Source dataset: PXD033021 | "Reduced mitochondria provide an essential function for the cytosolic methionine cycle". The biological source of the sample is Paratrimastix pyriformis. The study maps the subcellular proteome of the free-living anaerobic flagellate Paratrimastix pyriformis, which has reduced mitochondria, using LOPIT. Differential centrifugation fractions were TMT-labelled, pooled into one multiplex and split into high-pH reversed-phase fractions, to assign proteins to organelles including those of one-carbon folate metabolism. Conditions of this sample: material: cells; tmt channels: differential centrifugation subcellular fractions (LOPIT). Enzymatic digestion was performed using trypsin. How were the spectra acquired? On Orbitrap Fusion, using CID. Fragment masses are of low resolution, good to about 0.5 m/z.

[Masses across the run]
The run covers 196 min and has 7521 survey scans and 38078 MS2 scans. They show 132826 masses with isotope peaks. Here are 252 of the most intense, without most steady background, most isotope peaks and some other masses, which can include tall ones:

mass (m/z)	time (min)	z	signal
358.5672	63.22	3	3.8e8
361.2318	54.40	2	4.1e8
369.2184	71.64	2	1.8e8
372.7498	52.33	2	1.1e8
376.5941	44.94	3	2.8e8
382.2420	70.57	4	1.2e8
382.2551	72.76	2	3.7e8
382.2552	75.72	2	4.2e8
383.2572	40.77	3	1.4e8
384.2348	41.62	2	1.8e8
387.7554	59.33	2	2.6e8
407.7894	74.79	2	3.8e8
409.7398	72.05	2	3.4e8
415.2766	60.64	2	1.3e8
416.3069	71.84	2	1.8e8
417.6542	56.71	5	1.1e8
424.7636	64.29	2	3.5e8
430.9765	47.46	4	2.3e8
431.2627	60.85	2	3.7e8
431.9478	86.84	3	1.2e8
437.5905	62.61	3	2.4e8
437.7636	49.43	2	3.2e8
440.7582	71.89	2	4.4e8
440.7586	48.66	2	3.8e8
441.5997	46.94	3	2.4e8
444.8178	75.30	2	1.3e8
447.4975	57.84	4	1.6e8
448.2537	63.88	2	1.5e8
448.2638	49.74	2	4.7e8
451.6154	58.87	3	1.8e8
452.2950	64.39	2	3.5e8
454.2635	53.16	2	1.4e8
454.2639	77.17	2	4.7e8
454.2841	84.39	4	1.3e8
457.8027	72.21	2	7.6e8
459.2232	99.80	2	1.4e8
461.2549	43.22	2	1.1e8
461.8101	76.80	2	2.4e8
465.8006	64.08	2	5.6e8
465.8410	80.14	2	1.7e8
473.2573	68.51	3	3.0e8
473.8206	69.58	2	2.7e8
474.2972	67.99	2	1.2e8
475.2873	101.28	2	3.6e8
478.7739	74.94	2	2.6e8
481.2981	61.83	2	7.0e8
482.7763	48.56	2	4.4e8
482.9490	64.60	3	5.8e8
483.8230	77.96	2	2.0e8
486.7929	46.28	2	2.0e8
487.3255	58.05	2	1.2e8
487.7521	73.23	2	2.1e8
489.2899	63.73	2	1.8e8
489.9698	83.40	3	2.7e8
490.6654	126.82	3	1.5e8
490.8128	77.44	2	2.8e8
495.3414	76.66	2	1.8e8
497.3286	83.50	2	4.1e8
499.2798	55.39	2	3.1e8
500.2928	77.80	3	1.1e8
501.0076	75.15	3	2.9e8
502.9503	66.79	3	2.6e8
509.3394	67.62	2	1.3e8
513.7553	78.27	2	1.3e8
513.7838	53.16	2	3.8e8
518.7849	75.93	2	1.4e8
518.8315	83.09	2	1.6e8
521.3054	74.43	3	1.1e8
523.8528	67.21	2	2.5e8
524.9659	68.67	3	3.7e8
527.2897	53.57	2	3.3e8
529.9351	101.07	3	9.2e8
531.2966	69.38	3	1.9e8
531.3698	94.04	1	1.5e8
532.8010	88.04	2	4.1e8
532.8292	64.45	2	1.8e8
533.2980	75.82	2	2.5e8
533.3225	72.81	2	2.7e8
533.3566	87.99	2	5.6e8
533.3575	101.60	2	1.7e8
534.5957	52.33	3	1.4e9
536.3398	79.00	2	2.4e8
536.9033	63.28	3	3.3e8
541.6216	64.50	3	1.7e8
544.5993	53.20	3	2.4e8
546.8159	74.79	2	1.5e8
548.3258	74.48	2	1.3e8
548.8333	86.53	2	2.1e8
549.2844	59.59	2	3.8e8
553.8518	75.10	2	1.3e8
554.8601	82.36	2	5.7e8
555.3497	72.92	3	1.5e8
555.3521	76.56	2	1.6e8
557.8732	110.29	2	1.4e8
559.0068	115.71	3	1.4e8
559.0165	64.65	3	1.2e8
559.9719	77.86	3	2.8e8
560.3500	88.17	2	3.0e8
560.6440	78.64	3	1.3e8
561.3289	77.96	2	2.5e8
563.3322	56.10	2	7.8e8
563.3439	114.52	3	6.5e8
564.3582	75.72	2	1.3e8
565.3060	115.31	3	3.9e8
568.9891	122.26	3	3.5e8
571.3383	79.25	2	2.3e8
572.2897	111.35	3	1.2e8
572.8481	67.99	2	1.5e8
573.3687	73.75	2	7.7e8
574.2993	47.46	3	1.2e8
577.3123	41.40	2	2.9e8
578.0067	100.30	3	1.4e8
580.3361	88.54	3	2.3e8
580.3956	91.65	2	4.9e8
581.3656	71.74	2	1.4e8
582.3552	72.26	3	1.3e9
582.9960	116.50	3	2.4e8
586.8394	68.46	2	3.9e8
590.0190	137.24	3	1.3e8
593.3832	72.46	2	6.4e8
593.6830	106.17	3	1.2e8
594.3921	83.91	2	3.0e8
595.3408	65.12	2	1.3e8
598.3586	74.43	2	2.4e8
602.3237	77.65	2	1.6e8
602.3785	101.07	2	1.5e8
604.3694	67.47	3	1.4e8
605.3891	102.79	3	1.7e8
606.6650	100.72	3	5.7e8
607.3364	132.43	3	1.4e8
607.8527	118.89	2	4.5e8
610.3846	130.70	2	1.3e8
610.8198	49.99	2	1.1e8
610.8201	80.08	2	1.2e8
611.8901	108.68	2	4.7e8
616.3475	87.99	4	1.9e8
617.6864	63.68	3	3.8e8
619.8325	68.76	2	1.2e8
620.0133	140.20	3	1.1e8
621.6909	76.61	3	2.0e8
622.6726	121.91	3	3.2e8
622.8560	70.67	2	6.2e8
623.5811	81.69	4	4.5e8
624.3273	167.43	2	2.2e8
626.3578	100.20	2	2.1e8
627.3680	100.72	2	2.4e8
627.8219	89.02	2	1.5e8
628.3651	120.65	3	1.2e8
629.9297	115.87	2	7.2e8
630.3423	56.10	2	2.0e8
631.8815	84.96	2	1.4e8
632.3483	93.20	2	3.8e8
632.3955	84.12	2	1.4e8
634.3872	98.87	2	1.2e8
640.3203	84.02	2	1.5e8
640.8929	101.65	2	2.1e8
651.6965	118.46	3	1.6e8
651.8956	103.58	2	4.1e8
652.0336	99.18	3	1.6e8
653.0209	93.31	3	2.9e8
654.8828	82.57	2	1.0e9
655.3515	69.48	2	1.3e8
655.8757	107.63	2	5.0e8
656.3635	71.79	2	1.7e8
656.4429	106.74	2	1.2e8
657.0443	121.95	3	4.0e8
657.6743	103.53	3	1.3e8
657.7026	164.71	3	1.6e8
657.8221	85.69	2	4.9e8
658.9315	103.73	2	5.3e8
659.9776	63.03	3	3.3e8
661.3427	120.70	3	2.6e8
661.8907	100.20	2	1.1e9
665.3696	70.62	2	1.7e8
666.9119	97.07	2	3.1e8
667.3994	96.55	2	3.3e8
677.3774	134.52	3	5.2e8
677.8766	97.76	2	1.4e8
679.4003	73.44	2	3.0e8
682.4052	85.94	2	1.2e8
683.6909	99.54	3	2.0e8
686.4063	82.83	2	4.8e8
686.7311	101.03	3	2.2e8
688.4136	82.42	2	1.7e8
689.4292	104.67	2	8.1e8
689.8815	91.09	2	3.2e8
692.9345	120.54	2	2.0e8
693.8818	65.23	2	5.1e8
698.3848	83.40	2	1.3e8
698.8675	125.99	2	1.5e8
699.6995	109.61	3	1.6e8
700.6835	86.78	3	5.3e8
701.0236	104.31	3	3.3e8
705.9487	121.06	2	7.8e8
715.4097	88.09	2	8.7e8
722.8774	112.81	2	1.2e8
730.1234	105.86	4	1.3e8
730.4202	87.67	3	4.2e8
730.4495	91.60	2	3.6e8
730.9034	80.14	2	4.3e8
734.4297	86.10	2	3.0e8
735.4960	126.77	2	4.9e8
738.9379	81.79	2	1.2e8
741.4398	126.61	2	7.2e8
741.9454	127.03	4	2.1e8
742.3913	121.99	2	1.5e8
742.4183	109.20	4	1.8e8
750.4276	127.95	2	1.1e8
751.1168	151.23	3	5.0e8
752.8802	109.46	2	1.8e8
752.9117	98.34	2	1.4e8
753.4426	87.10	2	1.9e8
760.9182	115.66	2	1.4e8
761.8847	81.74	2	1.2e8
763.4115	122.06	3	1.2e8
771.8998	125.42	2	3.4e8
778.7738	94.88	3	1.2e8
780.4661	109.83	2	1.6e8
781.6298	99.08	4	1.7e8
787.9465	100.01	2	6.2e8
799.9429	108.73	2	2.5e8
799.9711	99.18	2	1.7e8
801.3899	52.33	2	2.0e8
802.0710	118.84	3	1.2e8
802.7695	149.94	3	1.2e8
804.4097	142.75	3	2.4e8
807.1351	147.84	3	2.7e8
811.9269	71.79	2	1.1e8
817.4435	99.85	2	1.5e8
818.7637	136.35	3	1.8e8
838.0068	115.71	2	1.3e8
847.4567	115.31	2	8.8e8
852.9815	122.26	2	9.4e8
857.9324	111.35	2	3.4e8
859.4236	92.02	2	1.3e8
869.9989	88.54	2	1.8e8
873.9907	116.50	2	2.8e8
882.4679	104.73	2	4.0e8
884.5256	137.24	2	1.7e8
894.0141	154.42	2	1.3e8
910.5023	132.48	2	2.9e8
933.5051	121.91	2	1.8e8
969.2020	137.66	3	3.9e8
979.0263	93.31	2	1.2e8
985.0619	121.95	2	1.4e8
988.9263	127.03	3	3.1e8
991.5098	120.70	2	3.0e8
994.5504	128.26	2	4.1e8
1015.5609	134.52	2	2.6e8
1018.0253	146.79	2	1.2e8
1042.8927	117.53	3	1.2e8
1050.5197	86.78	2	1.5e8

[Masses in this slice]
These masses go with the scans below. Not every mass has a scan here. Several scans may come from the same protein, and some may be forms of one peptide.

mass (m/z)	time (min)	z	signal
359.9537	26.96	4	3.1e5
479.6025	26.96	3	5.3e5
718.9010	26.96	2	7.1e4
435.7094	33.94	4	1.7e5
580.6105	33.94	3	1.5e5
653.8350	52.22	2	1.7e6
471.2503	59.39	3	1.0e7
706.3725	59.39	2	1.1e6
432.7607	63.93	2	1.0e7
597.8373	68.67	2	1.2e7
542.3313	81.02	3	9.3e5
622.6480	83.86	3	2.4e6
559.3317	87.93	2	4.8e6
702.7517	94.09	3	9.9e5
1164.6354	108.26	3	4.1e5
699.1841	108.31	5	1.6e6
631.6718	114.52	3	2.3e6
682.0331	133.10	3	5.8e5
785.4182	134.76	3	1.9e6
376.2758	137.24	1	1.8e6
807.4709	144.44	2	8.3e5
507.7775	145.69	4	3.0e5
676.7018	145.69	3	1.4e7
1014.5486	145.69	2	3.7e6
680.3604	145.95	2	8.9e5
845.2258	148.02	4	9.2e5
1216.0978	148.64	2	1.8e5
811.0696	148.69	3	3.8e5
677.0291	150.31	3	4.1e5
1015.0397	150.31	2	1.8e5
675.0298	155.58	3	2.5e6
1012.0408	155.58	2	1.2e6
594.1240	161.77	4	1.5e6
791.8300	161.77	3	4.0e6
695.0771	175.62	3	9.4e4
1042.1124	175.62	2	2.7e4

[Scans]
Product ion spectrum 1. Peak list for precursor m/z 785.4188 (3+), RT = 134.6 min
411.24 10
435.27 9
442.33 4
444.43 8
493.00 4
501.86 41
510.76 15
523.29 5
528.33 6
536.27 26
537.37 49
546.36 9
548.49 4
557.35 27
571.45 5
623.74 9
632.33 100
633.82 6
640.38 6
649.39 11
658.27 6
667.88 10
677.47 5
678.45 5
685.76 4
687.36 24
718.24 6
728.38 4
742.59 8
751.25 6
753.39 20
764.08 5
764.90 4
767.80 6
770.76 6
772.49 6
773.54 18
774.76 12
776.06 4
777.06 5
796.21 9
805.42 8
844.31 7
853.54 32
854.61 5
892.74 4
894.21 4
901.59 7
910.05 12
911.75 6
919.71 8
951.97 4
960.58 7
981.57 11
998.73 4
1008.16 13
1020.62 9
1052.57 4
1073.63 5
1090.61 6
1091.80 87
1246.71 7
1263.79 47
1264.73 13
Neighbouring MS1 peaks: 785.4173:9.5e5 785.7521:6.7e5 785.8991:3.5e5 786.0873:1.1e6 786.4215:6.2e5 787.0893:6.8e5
Explained peaks: 435.27 -> y3 | 442.33 -> b2 | 536.27 -> y4 | 546.36 -> b8++ | 571.45 -> b3 | 632.33 -> y11++ | 640.38 -> b4-H2O | 649.39 -> y5 | 667.88 -> y12++ | 687.36 -> b11++ | 805.42 -> b5 | 853.54 -> y7 | 854.61 -> y7 isotope | 910.05 -> b15++ | 960.58 -> b16++ | 981.57 -> y8 | 1008.16 -> b17-H2O++ | 1020.62 -> b7 | 1052.57 -> y9 | 1073.63 -> b8-H2O | 1090.61 -> b18++ | 1091.80 -> b8 | 1246.71 -> y11-NH3 | 1263.79 -> y11 | 1264.73 -> y11 isotope
Interpretation: [+229.1629]-VIESFNTAPNAQGFLTLM[+15.9949]R (confidence 0.99)

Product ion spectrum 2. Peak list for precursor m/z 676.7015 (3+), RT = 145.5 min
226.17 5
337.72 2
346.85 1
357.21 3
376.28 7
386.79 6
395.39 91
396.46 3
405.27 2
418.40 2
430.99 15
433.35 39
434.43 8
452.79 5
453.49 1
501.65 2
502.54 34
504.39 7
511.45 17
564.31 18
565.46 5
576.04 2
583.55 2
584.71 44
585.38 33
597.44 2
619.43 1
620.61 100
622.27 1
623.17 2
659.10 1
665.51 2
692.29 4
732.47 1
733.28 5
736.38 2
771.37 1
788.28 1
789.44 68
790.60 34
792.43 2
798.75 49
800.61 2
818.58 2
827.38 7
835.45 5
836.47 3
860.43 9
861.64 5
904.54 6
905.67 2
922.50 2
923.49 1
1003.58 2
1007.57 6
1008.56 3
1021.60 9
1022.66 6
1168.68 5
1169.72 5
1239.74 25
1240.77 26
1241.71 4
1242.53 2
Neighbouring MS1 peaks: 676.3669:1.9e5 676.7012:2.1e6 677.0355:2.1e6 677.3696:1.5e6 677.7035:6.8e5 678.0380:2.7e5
Explained peaks: 376.28 -> y1 | 395.39 -> y5++ | 430.99 -> y6++ | 433.35 -> y2 | 434.43 -> y2 isotope | 502.54 -> b7-H2O++ | 504.39 -> y7++ | 511.45 -> b7++ | 564.31 -> y3 | 565.46 -> y3 isotope | 584.71 -> b8++ | 597.44 -> y9++ | 620.61 -> b9++ | 692.29 -> y4 | 736.38 -> b4 | 789.44 -> y5 | 790.60 -> y5 isotope | 798.75 -> b12++ | 835.45 -> b5 | 836.47 -> b5 isotope | 860.43 -> y6 | 904.54 -> b6-H2O | 905.67 -> b6-H2O isotope | 922.50 -> b6 | 923.49 -> b6 isotope | 1003.58 -> b7-H2O | 1007.57 -> y7 | 1008.56 -> y7 isotope | 1021.60 -> b7 | 1022.66 -> b7 isotope | 1168.68 -> b8 | 1169.72 -> b8 isotope | 1239.74 -> b9
Interpretation: [+229.1629]-YDDLVSVFAPQMGK[+229.1629] (confidence 0.99)

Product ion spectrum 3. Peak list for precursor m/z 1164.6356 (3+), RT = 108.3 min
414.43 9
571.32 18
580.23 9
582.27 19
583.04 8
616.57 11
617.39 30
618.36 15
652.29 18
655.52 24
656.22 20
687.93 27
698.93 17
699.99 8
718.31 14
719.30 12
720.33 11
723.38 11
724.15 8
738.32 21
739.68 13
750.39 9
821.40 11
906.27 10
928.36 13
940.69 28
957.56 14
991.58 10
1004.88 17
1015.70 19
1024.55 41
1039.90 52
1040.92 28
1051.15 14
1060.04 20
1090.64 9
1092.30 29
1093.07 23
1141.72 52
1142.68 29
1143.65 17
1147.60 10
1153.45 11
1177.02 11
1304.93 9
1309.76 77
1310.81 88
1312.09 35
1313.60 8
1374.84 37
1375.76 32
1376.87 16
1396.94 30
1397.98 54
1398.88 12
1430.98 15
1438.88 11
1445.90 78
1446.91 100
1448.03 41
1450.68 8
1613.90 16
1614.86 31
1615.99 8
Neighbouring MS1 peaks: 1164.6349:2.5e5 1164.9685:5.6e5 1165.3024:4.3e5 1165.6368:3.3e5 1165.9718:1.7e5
Explained peaks: 414.43 -> b2 | 617.39 -> y4 | 618.36 -> y4 isotope | 655.52 -> y12++ | 698.93 -> y13++ | 957.56 -> y8 | 1024.55 -> y21++ | 1039.90 -> b23-H2O++ | 1060.04 -> y22++ | 1092.30 -> b24++ | 1141.72 -> y10 | 1142.68 -> y10 isotope | 1309.76 -> y12 | 1374.84 -> b14 | 1375.76 -> b14 isotope | 1396.94 -> y13 | 1445.90 -> b15 | 1446.91 -> y32-H2O++ | 1613.90 -> b17
Interpretation: [+229.1629]-ALPAPAAGPADAAAAPAPAAATASPAPSPAATPSGK[+229.1629] (confidence 0.90)

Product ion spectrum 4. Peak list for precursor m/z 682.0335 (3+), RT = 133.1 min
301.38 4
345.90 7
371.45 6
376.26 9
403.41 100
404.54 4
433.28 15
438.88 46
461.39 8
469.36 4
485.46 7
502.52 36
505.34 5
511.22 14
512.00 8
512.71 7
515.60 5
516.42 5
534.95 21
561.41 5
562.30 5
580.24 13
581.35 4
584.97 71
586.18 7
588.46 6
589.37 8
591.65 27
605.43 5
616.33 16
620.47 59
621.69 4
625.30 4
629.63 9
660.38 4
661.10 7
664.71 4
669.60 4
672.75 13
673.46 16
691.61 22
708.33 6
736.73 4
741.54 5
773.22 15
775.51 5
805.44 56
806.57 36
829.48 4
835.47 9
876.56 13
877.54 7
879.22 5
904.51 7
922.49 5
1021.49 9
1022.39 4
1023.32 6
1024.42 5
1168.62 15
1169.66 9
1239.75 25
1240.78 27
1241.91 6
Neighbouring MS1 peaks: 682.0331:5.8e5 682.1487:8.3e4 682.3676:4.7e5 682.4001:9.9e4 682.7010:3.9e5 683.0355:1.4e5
Relative to scan 2, this peptide measures about 16.00 Da heavier. The peaks in common include that scan's b7, b7++, b8, b8++, b9, b9++, y1 and y2. Moved by the same mass, divided by the ion's charge: scan 2's y3 to 580.24, y4 to 708.33, y5 to 805.44, y5++ to 403.41, y6 to 876.56.
Explained peaks: 376.26 -> y1 | 403.41 -> y5++ | 433.28 -> y2 | 438.88 -> y6++ | 502.52 -> b7-H2O++ | 511.22 -> b7++ | 580.24 -> y3 | 581.35 -> y3 isotope | 584.97 -> b8++ | 620.47 -> b9++ | 708.33 -> y4 | 805.44 -> y5 | 835.47 -> b5 | 876.56 -> y6 | 877.54 -> y6 isotope | 904.51 -> b6-H2O | 922.49 -> b6 | 1021.49 -> b7 | 1022.39 -> b7 isotope | 1168.62 -> b8 | 1169.66 -> b8 isotope | 1239.75 -> b9
Interpretation: [+229.1629]-YDDLVSVFAPQM[+15.9949]GK[+229.1629] (confidence 0.99)

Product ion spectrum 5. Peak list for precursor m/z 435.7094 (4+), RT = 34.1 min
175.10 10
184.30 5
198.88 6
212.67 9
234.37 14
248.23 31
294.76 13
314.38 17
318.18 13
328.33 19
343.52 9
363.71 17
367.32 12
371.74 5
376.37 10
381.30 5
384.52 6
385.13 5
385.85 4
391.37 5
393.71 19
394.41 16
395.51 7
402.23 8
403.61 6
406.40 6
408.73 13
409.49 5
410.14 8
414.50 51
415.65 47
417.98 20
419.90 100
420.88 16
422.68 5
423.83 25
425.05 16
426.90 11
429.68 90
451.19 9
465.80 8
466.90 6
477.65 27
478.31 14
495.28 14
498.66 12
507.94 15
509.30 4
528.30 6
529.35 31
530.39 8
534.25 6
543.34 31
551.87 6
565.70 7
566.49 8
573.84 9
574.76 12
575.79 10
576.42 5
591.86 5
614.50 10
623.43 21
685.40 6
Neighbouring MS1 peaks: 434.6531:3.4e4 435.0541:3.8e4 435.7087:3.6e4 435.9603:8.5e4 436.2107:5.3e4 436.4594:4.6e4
Explained peaks: 175.10 -> y1 | 212.67 -> b2++ | 248.23 -> b3++ | 294.76 -> y4++ | 328.33 -> b4++ | 363.71 -> b5++ | 367.32 -> b1 | 393.71 -> y6++ | 451.19 -> y3 or y7++ | 477.65 -> b7++ | 495.28 -> b3 | 507.94 -> y8++ | 528.30 -> b8++ | 543.34 -> y9++ | 623.43 -> y10++ | 685.40 -> y5
Interpretation: [+229.1629]-HGAC[+57.0215]ALDTPHM[+15.9949]ER (confidence 0.99)

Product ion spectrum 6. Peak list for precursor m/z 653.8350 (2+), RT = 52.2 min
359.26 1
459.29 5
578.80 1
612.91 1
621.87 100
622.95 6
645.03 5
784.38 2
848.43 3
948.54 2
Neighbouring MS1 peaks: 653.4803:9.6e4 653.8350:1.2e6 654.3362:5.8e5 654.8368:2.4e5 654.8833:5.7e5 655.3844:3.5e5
Explained peaks: 359.26 -> y3 | 459.29 -> b2 | 645.03 -> prec-H2O++ | 848.43 -> y8 | 948.54 -> b7
Interpretation: [+229.1629]-NDAAAM[+15.9949]EALR (confidence 0.60)

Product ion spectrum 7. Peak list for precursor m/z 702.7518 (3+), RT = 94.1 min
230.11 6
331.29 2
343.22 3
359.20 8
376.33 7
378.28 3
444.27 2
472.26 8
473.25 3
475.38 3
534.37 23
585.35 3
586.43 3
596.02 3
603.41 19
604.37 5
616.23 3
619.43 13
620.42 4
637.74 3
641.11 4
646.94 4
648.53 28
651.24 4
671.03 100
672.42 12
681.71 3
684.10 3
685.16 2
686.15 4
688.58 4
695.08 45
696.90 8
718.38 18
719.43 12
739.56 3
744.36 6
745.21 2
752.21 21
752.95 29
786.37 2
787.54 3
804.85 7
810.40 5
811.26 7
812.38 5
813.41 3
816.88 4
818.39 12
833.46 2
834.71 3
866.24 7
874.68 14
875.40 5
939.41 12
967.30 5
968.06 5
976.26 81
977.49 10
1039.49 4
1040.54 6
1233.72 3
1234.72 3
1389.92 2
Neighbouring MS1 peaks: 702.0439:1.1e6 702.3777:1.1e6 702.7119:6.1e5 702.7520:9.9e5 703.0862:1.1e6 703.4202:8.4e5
Explained peaks: 331.29 -> a1 | 359.20 -> b1 | 376.33 -> y1 | 444.27 -> a2 | 472.26 -> b2 | 473.25 -> b2 isotope | 475.38 -> y2 | 585.35 -> y3-H2O | 586.43 -> y3-NH3 | 596.02 -> y6++ | 603.41 -> y3 | 604.37 -> y3 isotope | 619.43 -> b3 | 620.42 -> b3 isotope | 695.08 -> y8++ or b8++ | 696.90 -> prec-H2O+++ | 718.38 -> y4 or b4 | 752.21 -> b9++ | 818.39 -> y10++ | 833.46 -> y5 | 874.68 -> y11++
Interpretation: [+229.1629]-EIFVPTK[+229.1629]DDQVK[+229.1629] (confidence 0.99)

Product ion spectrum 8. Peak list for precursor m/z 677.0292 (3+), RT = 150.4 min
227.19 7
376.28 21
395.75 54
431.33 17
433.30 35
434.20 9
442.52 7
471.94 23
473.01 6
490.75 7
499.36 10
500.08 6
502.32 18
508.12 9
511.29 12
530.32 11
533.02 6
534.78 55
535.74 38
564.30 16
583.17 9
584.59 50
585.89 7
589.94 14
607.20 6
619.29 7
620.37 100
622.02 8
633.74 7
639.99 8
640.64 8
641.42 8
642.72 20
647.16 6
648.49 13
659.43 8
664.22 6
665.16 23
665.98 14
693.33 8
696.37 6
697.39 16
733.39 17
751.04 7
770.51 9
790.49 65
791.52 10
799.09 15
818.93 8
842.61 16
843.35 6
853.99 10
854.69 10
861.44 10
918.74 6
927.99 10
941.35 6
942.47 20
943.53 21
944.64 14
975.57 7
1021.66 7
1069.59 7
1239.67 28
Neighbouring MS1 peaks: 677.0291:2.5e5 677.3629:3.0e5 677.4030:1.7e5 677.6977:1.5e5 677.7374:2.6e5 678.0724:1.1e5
Against scan 2, the neutral mass is about 0.98 Da heavier. Recurring here: that scan's b9, b9++, b12++, y1, y2, y3, y5++ and y6++.
Explained peaks: 376.28 -> y1 | 395.75 -> y5++ | 431.33 -> y6++ | 433.30 -> y2 | 434.20 -> y2 isotope | 502.32 -> b7-H2O++ | 508.12 -> b2 | 511.29 -> b7++ | 564.30 -> y3 | 584.59 -> b8++ | 620.37 -> b9++ | 693.33 -> y4 | 733.39 -> b11++ | 790.49 -> y5 | 791.52 -> y5 isotope | 799.09 -> b12++ | 861.44 -> y6 | 1021.66 -> b7 | 1239.67 -> b9
Interpretation: [+229.1629]-YDDLVSVFAPQ[+0.9840]MGK[+229.1629] (confidence 0.99)

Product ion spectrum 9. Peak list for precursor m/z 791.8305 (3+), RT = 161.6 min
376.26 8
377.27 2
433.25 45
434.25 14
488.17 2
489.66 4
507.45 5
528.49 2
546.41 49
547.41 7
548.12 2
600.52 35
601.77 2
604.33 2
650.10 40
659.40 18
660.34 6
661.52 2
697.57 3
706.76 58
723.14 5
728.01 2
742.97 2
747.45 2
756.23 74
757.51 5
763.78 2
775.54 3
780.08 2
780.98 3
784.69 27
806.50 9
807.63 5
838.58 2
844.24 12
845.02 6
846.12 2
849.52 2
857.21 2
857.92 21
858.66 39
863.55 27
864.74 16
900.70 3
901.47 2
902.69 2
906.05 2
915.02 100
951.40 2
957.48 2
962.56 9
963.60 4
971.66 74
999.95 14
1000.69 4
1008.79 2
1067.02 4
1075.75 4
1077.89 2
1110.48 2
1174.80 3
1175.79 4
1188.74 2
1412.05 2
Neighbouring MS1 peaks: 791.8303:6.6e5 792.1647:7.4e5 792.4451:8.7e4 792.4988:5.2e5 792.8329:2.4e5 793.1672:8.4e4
Explained peaks: 376.26 -> y1 | 377.27 -> y1 isotope | 433.25 -> y2 | 434.25 -> y2 isotope | 507.45 -> b5++ | 546.41 -> y3 | 547.41 -> y3 isotope | 600.52 -> b7++ | 650.10 -> b8++ | 659.40 -> y4 | 660.34 -> y4 isotope | 697.57 -> b9-H2O++ | 706.76 -> b9++ | 756.23 -> b10++ | 775.54 -> b11-H2O++ | 784.69 -> b11++ | 806.50 -> y5 | 807.63 -> y5 isotope | 857.92 -> b12++ | 863.55 -> y6 | 864.74 -> y6 isotope | 915.02 -> b13++ | 962.56 -> y7 | 963.60 -> y7 isotope | 999.95 -> b15++ | 1075.75 -> y8 | 1174.80 -> y9
Interpretation: [+229.1629]-TK[+229.1629]EPVADVLVGFLLGK[+229.1629] (confidence 0.99)

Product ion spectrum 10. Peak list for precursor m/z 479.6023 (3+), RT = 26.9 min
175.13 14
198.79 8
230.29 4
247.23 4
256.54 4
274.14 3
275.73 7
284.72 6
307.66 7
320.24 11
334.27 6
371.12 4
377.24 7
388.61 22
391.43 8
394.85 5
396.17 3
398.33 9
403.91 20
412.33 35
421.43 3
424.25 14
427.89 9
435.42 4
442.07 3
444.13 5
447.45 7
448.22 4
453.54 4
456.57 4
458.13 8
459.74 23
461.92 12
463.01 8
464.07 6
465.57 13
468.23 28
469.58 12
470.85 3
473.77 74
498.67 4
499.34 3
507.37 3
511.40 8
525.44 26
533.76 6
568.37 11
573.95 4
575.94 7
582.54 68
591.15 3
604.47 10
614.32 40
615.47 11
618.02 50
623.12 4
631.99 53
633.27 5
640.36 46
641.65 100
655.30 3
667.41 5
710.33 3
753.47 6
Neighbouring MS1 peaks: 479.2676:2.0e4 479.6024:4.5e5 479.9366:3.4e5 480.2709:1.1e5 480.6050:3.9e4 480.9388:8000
Explained peaks: 175.13 -> y1 | 274.14 -> y2 | 334.27 -> b5++ | 388.61 -> b9+++ | 412.33 -> b6++ | 424.25 -> b2 | 435.42 -> y7++ | 473.77 -> prec-H2O+++ | 507.37 -> y9++ | 511.40 -> b3 | 525.44 -> b8++ | 568.37 -> b4 | 575.94 -> y10++ | 582.54 -> b9++ | 614.32 -> y5 | 615.47 -> y5 isotope | 631.99 -> b10++ | 667.41 -> b5
Interpretation: [+229.1629]-GHSGVRPENVR (confidence 0.99)

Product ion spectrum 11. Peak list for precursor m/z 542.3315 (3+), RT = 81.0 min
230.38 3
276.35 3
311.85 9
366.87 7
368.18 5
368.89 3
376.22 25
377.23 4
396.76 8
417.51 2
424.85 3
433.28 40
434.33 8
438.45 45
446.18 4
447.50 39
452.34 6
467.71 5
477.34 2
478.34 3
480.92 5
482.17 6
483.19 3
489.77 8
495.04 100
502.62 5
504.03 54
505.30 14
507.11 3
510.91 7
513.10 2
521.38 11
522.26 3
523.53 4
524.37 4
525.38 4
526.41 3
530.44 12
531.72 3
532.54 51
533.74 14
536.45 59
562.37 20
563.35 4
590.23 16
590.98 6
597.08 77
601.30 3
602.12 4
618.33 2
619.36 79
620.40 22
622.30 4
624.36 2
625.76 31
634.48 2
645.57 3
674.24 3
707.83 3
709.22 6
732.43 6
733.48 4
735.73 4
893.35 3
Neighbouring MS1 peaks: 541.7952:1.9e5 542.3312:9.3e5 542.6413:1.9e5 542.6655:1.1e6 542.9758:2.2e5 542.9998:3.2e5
Explained peaks: 311.85 -> b4++ | 376.22 -> y1 | 377.23 -> y1 isotope | 396.76 -> b6++ | 433.28 -> y2 | 434.33 -> y2 isotope | 438.45 -> b7-H2O++ or b2 | 447.50 -> b7++ | 495.04 -> b8-H2O++ | 504.03 -> b8++ | 532.54 -> b9++ | 536.45 -> prec-H2O+++ | 562.37 -> y3 | 563.35 -> y3 isotope | 597.08 -> b10++ | 619.36 -> y4 | 620.40 -> y4 isotope | 622.30 -> b4 | 625.76 -> b11++ | 732.43 -> y5
Interpretation: [+229.1629]-AHLALGTIGEGK[+229.1629] (confidence 0.99)

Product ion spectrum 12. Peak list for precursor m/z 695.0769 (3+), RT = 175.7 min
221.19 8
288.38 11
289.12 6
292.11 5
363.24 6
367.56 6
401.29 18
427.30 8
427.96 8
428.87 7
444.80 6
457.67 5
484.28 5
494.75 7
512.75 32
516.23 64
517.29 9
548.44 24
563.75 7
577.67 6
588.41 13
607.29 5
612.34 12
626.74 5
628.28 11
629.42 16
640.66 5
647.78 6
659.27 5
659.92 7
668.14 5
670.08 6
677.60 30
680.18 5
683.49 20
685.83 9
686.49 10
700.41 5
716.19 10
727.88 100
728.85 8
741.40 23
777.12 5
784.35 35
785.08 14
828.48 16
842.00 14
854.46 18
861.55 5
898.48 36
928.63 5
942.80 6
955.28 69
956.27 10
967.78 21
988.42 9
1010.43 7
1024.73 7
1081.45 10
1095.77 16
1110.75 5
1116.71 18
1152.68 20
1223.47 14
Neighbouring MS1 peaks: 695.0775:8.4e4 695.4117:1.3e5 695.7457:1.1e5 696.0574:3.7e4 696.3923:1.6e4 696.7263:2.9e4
Explained peaks: 288.38 -> y2 | 401.29 -> y3 | 494.75 -> y8++ | 512.75 -> b8++ | 516.23 -> y4 | 517.29 -> y4 isotope | 548.44 -> b9++ | 612.34 -> b4 or y5-NH3 | 628.28 -> b10++ | 629.42 -> y5 | 683.49 -> y6-NH3 or b11-H2O++ | 700.41 -> y6 | 727.88 -> b12++ | 741.40 -> b5 | 784.35 -> b13++ | 828.48 -> y7 or y15++ | 842.00 -> b14++ | 854.46 -> b6 | 898.48 -> b15++ | 955.28 -> b16++ | 967.78 -> b7 | 988.42 -> y8 | 1024.73 -> b8 | 1095.77 -> b9 | 1116.71 -> y10
Interpretation: [+229.1629]-VVALELLGAC[+57.0215]QALDILR (confidence 0.99)

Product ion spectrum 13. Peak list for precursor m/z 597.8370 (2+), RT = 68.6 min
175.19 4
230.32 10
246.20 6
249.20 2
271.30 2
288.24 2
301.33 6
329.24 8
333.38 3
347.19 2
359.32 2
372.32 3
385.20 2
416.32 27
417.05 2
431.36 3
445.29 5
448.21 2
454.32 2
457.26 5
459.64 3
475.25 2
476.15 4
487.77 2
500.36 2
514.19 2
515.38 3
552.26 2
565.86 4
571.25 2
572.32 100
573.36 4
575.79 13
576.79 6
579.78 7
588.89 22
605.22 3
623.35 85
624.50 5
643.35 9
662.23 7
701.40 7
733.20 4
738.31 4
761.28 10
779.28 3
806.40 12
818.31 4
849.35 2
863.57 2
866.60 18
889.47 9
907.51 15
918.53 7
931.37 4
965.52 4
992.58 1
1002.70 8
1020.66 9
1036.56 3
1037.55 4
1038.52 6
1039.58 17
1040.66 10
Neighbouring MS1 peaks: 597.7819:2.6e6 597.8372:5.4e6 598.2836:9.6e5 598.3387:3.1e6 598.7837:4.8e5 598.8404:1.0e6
Explained peaks: 175.19 -> y1 | 288.24 -> y2 | 301.33 -> a1 | 329.24 -> b1 | 372.32 -> y3-NH3 | 457.26 -> b2 | 552.26 -> y4 | 572.32 -> b3 | 573.36 -> b3 isotope | 588.89 -> prec-H2O++ | 623.35 -> y5 | 624.50 -> y5 isotope | 643.35 -> b4 | 738.31 -> y6 | 806.40 -> b5 | 866.60 -> y7 | 889.47 -> b6-H2O | 907.51 -> b6 | 1020.66 -> b7
Interpretation: [+229.1629]-VQDAYTIR (confidence 0.99)

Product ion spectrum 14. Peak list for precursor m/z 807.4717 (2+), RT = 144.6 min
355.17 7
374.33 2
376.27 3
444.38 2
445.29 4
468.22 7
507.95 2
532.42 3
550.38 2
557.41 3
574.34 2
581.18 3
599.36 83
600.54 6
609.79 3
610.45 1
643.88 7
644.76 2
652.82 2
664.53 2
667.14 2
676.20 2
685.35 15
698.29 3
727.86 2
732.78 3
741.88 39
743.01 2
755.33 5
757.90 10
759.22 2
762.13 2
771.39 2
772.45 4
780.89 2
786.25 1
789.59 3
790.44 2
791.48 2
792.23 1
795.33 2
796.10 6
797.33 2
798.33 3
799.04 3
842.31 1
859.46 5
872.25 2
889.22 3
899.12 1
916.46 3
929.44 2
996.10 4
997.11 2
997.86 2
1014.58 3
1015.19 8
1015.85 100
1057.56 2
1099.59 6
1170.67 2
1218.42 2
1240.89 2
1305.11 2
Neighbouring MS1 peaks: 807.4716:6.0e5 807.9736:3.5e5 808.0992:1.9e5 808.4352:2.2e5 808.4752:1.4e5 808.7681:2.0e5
Explained peaks: 444.38 -> b2 | 557.41 -> b3 | 599.36 -> y5 | 600.54 -> y5 isotope | 685.35 -> b4 | 698.29 -> y6 | 772.45 -> b5 | 859.46 -> b6 | 916.46 -> b7 | 929.44 -> y9 | 1015.85 -> b8 | 1170.67 -> y11
Interpretation: [+229.1629]-TILQSSGVPQELL (confidence 0.99)

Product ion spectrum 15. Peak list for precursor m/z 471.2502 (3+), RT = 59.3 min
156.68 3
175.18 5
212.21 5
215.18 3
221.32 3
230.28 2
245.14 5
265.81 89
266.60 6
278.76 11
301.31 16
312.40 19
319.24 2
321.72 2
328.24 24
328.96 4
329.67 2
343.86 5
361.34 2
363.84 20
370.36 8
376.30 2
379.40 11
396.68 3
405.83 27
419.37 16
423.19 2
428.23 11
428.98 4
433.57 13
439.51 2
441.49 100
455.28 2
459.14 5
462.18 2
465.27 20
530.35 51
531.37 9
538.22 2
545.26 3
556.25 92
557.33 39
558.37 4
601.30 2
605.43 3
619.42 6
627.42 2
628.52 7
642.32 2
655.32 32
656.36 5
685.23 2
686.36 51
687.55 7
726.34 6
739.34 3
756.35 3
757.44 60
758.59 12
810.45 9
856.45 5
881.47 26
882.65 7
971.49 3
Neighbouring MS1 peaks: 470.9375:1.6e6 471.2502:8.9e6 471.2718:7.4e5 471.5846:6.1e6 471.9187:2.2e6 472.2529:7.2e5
Explained peaks: 156.68 -> y2++ | 175.18 -> y1 | 278.76 -> y4++ | 301.31 -> a1 | 328.24 -> y5++ | 363.84 -> y6++ | 379.40 -> b5++ | 419.37 -> y7-H2O++ | 428.23 -> y7++ | 465.27 -> prec-H2O+++ | 538.22 -> y4-H2O | 556.25 -> y4 | 619.42 -> b9++ | 655.32 -> y5 | 656.36 -> y5 isotope | 686.36 -> b4 | 687.55 -> b4 isotope | 726.34 -> y6 | 757.44 -> b5 | 758.59 -> b5 isotope | 856.45 -> b6 | 971.49 -> b7
Interpretation: [+229.1629]-VIDEAVDEHR (confidence 0.99)

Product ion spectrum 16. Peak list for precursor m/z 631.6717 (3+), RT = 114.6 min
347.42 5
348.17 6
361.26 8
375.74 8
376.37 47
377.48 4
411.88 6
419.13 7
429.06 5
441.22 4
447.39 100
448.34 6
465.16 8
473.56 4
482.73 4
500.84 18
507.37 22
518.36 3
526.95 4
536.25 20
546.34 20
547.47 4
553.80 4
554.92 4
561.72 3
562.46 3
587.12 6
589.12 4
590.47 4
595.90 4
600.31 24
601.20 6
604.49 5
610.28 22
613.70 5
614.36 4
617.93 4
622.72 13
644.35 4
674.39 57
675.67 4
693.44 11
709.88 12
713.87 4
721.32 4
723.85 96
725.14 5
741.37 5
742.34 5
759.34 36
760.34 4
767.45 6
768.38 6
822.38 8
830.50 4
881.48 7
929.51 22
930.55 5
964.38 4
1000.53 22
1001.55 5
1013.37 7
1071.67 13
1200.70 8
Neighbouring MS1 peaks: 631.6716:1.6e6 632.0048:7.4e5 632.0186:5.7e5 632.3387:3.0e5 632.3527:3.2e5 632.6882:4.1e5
Explained peaks: 361.26 -> b1 | 376.37 -> y1 | 377.48 -> y1 isotope | 447.39 -> y2 | 448.34 -> y2 isotope | 482.73 -> y7++ | 500.84 -> b7++ | 536.25 -> b8++ | 546.34 -> y3 | 547.47 -> y3 isotope | 644.35 -> b3 | 674.39 -> b10++ | 693.44 -> y4 | 723.85 -> b11++ | 759.34 -> b12++ | 822.38 -> y5 | 830.50 -> b5 | 929.51 -> b6 | 930.55 -> b6 isotope | 1000.53 -> b7 | 1001.55 -> b7 isotope | 1071.67 -> b8 | 1200.70 -> b9
Interpretation: [+229.1629]-MPWEGVAAEM[+15.9949]VAK[+229.1629] (confidence 0.99)

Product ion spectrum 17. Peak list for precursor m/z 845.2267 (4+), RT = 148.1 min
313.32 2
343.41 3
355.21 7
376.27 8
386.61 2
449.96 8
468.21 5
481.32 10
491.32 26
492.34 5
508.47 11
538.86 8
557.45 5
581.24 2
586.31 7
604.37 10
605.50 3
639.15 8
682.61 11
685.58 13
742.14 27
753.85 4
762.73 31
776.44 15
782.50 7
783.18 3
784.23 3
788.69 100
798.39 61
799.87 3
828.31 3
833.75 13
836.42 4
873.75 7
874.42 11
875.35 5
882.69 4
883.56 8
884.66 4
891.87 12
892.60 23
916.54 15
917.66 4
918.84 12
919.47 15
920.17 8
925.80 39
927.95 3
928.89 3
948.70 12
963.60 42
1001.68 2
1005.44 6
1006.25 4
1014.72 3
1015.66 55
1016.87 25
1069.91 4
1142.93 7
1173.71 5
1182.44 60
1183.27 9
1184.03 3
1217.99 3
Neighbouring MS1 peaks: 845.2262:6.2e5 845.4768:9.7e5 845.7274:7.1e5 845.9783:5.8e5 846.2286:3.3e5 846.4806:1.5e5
Against scan 14, this peptide measures about 1763.95 Da heavier. The peaks in common include that scan's b3, b7 and b8.
Explained peaks: 376.27 -> y1 | 481.32 -> y4++ | 491.32 -> y2 | 492.34 -> y2 isotope | 508.47 -> b8++ | 538.86 -> y5++ | 557.45 -> b3 | 604.37 -> y3 | 605.50 -> y3 isotope | 682.61 -> y8++ | 685.58 -> b4 or b11++ | 742.14 -> b12++ | 762.73 -> y9++ | 788.69 -> y17+++ | 798.39 -> b13++ | 891.87 -> y12++ | 916.54 -> b7 | 917.66 -> b7 isotope | 948.70 -> y13++ | 1015.66 -> b8 | 1182.44 -> y17++
Interpretation: [+229.1629]-TILQSSGVPQELLSTAC[+57.0215]SSIDK[+229.1629]LDK[+229.1629] (confidence 0.99)

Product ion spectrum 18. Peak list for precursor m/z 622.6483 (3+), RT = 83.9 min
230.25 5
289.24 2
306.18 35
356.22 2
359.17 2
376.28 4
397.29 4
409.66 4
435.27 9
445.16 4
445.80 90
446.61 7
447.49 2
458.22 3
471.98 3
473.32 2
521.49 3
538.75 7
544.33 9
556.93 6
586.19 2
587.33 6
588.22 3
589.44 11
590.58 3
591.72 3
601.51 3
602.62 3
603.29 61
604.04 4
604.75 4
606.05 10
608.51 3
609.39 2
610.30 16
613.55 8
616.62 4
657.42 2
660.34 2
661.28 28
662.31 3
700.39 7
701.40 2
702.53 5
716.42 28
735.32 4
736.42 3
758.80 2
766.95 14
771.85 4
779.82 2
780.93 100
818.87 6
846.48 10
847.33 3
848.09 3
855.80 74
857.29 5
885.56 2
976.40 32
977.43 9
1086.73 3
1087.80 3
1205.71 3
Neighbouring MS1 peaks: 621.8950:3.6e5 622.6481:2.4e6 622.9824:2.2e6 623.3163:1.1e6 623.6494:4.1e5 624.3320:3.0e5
Explained peaks: 306.18 -> y2 | 435.27 -> y3 | 445.80 -> b4++ | 603.29 -> b6++ | 661.28 -> y5 | 662.31 -> y5 isotope | 716.42 -> b8++ | 780.93 -> b9++ | 846.48 -> b10++ | 976.40 -> y7 | 977.43 -> y7 isotope | 1205.71 -> b6
Interpretation: [+229.1629]-GMK[+229.1629]DWEPEEMR (confidence 0.99)

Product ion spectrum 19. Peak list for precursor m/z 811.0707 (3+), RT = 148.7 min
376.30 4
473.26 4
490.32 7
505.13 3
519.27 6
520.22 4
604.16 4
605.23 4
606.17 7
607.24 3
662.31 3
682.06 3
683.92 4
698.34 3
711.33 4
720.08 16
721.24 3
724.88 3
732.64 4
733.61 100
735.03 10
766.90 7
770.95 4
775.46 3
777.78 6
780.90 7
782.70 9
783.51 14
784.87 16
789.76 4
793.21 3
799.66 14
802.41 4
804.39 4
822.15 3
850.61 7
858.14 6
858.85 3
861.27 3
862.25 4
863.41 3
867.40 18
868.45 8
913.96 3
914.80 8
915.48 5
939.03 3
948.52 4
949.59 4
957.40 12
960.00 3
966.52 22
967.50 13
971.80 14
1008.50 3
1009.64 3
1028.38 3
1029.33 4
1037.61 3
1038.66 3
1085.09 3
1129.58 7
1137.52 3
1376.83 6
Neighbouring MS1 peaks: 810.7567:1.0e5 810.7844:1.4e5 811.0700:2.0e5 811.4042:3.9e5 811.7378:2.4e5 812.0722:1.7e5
Explained peaks: 519.27 -> y4 | 606.17 -> y5 | 607.24 -> y5 isotope | 662.31 -> b4 | 683.92 -> b11++ | 720.08 -> y6 | 721.24 -> y6 isotope | 733.61 -> b12++ | 782.70 -> b13++ | 804.39 -> b6 | 867.40 -> y7 | 868.45 -> y7 isotope | 957.40 -> b16++ | 966.52 -> y8 | 967.50 -> y8 isotope | 1008.50 -> b8 | 1137.52 -> b9
Interpretation: [+229.1629]-DFLGAAGFEDNVVFNSC[+57.0215]LAR (confidence 0.99)

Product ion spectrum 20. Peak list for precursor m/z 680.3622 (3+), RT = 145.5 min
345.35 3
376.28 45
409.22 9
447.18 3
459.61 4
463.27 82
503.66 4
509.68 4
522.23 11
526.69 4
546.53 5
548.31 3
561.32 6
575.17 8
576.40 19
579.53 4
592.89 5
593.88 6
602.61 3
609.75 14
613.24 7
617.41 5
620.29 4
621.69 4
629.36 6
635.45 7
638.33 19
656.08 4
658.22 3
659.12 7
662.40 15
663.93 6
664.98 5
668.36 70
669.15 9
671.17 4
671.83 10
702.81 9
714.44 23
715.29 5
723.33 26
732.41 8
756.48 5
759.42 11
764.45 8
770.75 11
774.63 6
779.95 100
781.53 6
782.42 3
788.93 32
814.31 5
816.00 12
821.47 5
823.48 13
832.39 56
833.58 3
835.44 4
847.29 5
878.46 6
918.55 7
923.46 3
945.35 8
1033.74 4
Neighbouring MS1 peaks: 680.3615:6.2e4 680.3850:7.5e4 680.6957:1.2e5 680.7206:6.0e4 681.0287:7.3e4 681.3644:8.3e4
Explained peaks: 409.22 -> y3 | 522.23 -> y4 | 561.32 -> y10++ | 609.75 -> b9++ | 617.41 -> y5-H2O | 635.45 -> y5 | 638.33 -> b10++ | 702.81 -> b11++ | 759.42 -> b12++ | 764.45 -> y6 | 816.00 -> b13++ | 821.47 -> y7 | 878.46 -> y8 | 918.55 -> b6 | 1033.74 -> b7
Interpretation: [+229.1629]-LIYDLADQGGEILSM[+15.9949]R (confidence 0.90)

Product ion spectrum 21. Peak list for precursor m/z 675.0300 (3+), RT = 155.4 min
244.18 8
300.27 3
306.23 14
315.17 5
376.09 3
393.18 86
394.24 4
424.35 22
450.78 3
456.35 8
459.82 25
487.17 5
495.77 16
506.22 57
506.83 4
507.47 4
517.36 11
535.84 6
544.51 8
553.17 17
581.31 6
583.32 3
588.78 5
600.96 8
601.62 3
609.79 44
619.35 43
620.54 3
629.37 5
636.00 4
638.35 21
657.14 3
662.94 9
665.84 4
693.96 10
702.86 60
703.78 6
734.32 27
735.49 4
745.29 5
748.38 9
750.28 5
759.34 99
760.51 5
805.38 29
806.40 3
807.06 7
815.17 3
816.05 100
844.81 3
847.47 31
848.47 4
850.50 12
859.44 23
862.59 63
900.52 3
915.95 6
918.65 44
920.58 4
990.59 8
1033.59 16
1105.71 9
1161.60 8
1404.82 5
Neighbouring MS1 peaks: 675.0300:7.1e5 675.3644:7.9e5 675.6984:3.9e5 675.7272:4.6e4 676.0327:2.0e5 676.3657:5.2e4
Against scan 20, the neutral mass is about 16.00 Da lighter. Recurring here: scan 20's b6, b7, b9++, b10++, b12++ and b13++. Shifted by that mass: scan 20's y3 to 393.18, y4 to 506.22, y6 to 748.38, y7 to 805.38, y8 to 862.59.
Explained peaks: 306.23 -> y2 | 315.17 -> a1 | 376.09 -> y3-NH3 | 393.18 -> y3 | 394.24 -> y3 isotope | 424.35 -> b5++ | 456.35 -> b2 | 459.82 -> b6++ | 495.77 -> y9++ | 506.22 -> y4 | 517.36 -> b7++ | 553.17 -> y10++ | 581.31 -> b8++ | 588.78 -> y11++ | 600.96 -> b9-H2O++ | 609.79 -> b9++ | 619.35 -> y5 or b3 | 629.37 -> b10-H2O++ | 638.35 -> b10++ | 693.96 -> b11-H2O++ or y13-H2O++ | 702.86 -> y13++ or b11++ | 734.32 -> b4 | 735.49 -> b4 isotope | 748.38 -> y6 | 759.34 -> b12++ | 805.38 -> y7 | 806.40 -> y7 isotope | 807.06 -> b13-H2O++ | 816.05 -> b13++ | 847.47 -> b5 | 848.47 -> b5 isotope | 850.50 -> b14-H2O++ | 859.44 -> b14++ | 862.59 -> y8 | 900.52 -> b6-H2O | 915.95 -> b15-H2O++ | 918.65 -> b6 | 990.59 -> y9 | 1033.59 -> b7 | 1105.71 -> y10 | 1161.60 -> b8
Interpretation: [+229.1629]-LIYDLADQGGEILSMR (confidence 0.99)

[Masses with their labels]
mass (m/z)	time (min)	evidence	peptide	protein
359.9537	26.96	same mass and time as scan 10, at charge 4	[+229.1629]-GHSGVRPENVR	Histidine ammonia-lyase (A0ABQ8UWS1)
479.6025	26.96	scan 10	[+229.1629]-GHSGVRPENVR	Histidine ammonia-lyase (A0ABQ8UWS1)
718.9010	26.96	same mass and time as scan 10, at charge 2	[+229.1629]-GHSGVRPENVR	Histidine ammonia-lyase (A0ABQ8UWS1)
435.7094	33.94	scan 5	[+229.1629]-HGAC[+57.0215]ALDTPHM[+15.9949]ER	Histidine ammonia-lyase (A0ABQ8UWS1)
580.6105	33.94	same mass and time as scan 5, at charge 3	[+229.1629]-HGAC[+57.0215]ALDTPHM[+15.9949]ER	Histidine ammonia-lyase (A0ABQ8UWS1)
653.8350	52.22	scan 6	[+229.1629]-NDAAAM[+15.9949]EALR (uncertain)	Histidine ammonia-lyase (A0ABQ8UWS1), if the peptide is right
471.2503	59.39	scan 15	[+229.1629]-VIDEAVDEHR	Histidine ammonia-lyase (A0ABQ8UWS1)
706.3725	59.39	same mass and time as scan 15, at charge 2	[+229.1629]-VIDEAVDEHR	Histidine ammonia-lyase (A0ABQ8UWS1)
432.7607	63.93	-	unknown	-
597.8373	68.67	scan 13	[+229.1629]-VQDAYTIR	Histidine ammonia-lyase (A0ABQ8UWS1)
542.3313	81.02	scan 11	[+229.1629]-AHLALGTIGEGK[+229.1629]	Histidine ammonia-lyase (A0ABQ8UWS1)
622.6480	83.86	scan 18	[+229.1629]-GMK[+229.1629]DWEPEEMR	Histidine ammonia-lyase (A0ABQ8UWS1)
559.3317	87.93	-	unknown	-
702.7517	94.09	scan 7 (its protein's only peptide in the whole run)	[+229.1629]-EIFVPTK[+229.1629]DDQVK[+229.1629]	Pre-mRNA processing factor 4 (PRP4)-like domain-containing protein (A0ABQ8UBS9) (rests on one peptide)
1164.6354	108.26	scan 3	[+229.1629]-ALPAPAAGPADAAAAPAPAAATASPAPSPAATPSGK[+229.1629]	Histidine ammonia-lyase (A0ABQ8UWS1)
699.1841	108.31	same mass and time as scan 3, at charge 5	[+229.1629]-ALPAPAAGPADAAAAPAPAAATASPAPSPAATPSGK[+229.1629]	Histidine ammonia-lyase (A0ABQ8UWS1)
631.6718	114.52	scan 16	[+229.1629]-MPWEGVAAEM[+15.9949]VAK[+229.1629]	Histidine ammonia-lyase (A0ABQ8UWS1)
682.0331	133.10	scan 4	[+229.1629]-YDDLVSVFAPQM[+15.9949]GK[+229.1629]	Histidine ammonia-lyase (A0ABQ8UWS1)
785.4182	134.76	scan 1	[+229.1629]-VIESFNTAPNAQGFLTLM[+15.9949]R	Histidine ammonia-lyase (A0ABQ8UWS1)
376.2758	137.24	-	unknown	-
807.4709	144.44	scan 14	[+229.1629]-TILQSSGVPQELL	Histidine ammonia-lyase (A0ABQ8UWS1)
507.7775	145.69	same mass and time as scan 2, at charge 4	[+229.1629]-YDDLVSVFAPQMGK[+229.1629]	Histidine ammonia-lyase (A0ABQ8UWS1)
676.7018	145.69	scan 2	[+229.1629]-YDDLVSVFAPQMGK[+229.1629]	Histidine ammonia-lyase (A0ABQ8UWS1)
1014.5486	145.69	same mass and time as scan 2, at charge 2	[+229.1629]-YDDLVSVFAPQMGK[+229.1629]	Histidine ammonia-lyase (A0ABQ8UWS1)
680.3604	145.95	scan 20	[+229.1629]-LIYDLADQGGEILSM[+15.9949]R	Histidine ammonia-lyase (A0ABQ8UWS1)
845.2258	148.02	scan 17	[+229.1629]-TILQSSGVPQELLSTAC[+57.0215]SSIDK[+229.1629]LDK[+229.1629]	Histidine ammonia-lyase (A0ABQ8UWS1)
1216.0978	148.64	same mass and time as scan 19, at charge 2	[+229.1629]-DFLGAAGFEDNVVFNSC[+57.0215]LAR	Histidine ammonia-lyase (A0ABQ8UWS1)
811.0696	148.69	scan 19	[+229.1629]-DFLGAAGFEDNVVFNSC[+57.0215]LAR	Histidine ammonia-lyase (A0ABQ8UWS1)
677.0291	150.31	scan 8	[+229.1629]-YDDLVSVFAPQ[+0.9840]MGK[+229.1629]	Histidine ammonia-lyase (A0ABQ8UWS1)
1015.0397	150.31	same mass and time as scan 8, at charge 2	[+229.1629]-YDDLVSVFAPQ[+0.9840]MGK[+229.1629]	Histidine ammonia-lyase (A0ABQ8UWS1)
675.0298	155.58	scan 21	[+229.1629]-LIYDLADQGGEILSMR	Histidine ammonia-lyase (A0ABQ8UWS1)
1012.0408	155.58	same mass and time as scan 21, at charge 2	[+229.1629]-LIYDLADQGGEILSMR	Histidine ammonia-lyase (A0ABQ8UWS1)
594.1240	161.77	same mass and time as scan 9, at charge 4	[+229.1629]-TK[+229.1629]EPVADVLVGFLLGK[+229.1629]	Histidine ammonia-lyase (A0ABQ8UWS1)
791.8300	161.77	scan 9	[+229.1629]-TK[+229.1629]EPVADVLVGFLLGK[+229.1629]	Histidine ammonia-lyase (A0ABQ8UWS1)
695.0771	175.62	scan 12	[+229.1629]-VVALELLGAC[+57.0215]QALDILR	Histidine ammonia-lyase (A0ABQ8UWS1)
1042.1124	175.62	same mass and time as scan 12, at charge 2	[+229.1629]-VVALELLGAC[+57.0215]QALDILR	Histidine ammonia-lyase (A0ABQ8UWS1)

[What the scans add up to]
- Scans 1, 2, 3, 4, 5, 8, 9, 10, 11, 12, 13, 14, 15, 16, 17, 18, 19, 20 and 21: 16 peptides of Histidine ammonia-lyase (PAPYR_117, A0ABQ8UWS1). These scans cover residues 48-57, 117-127, 157-168, 284-291, 437-453, 528-563, 596-606, 622-634, 649-664, 754-791, 803-821, 844-863, 895-908 and 931-946 of its 1063 residues. Scan 6 may belong here too.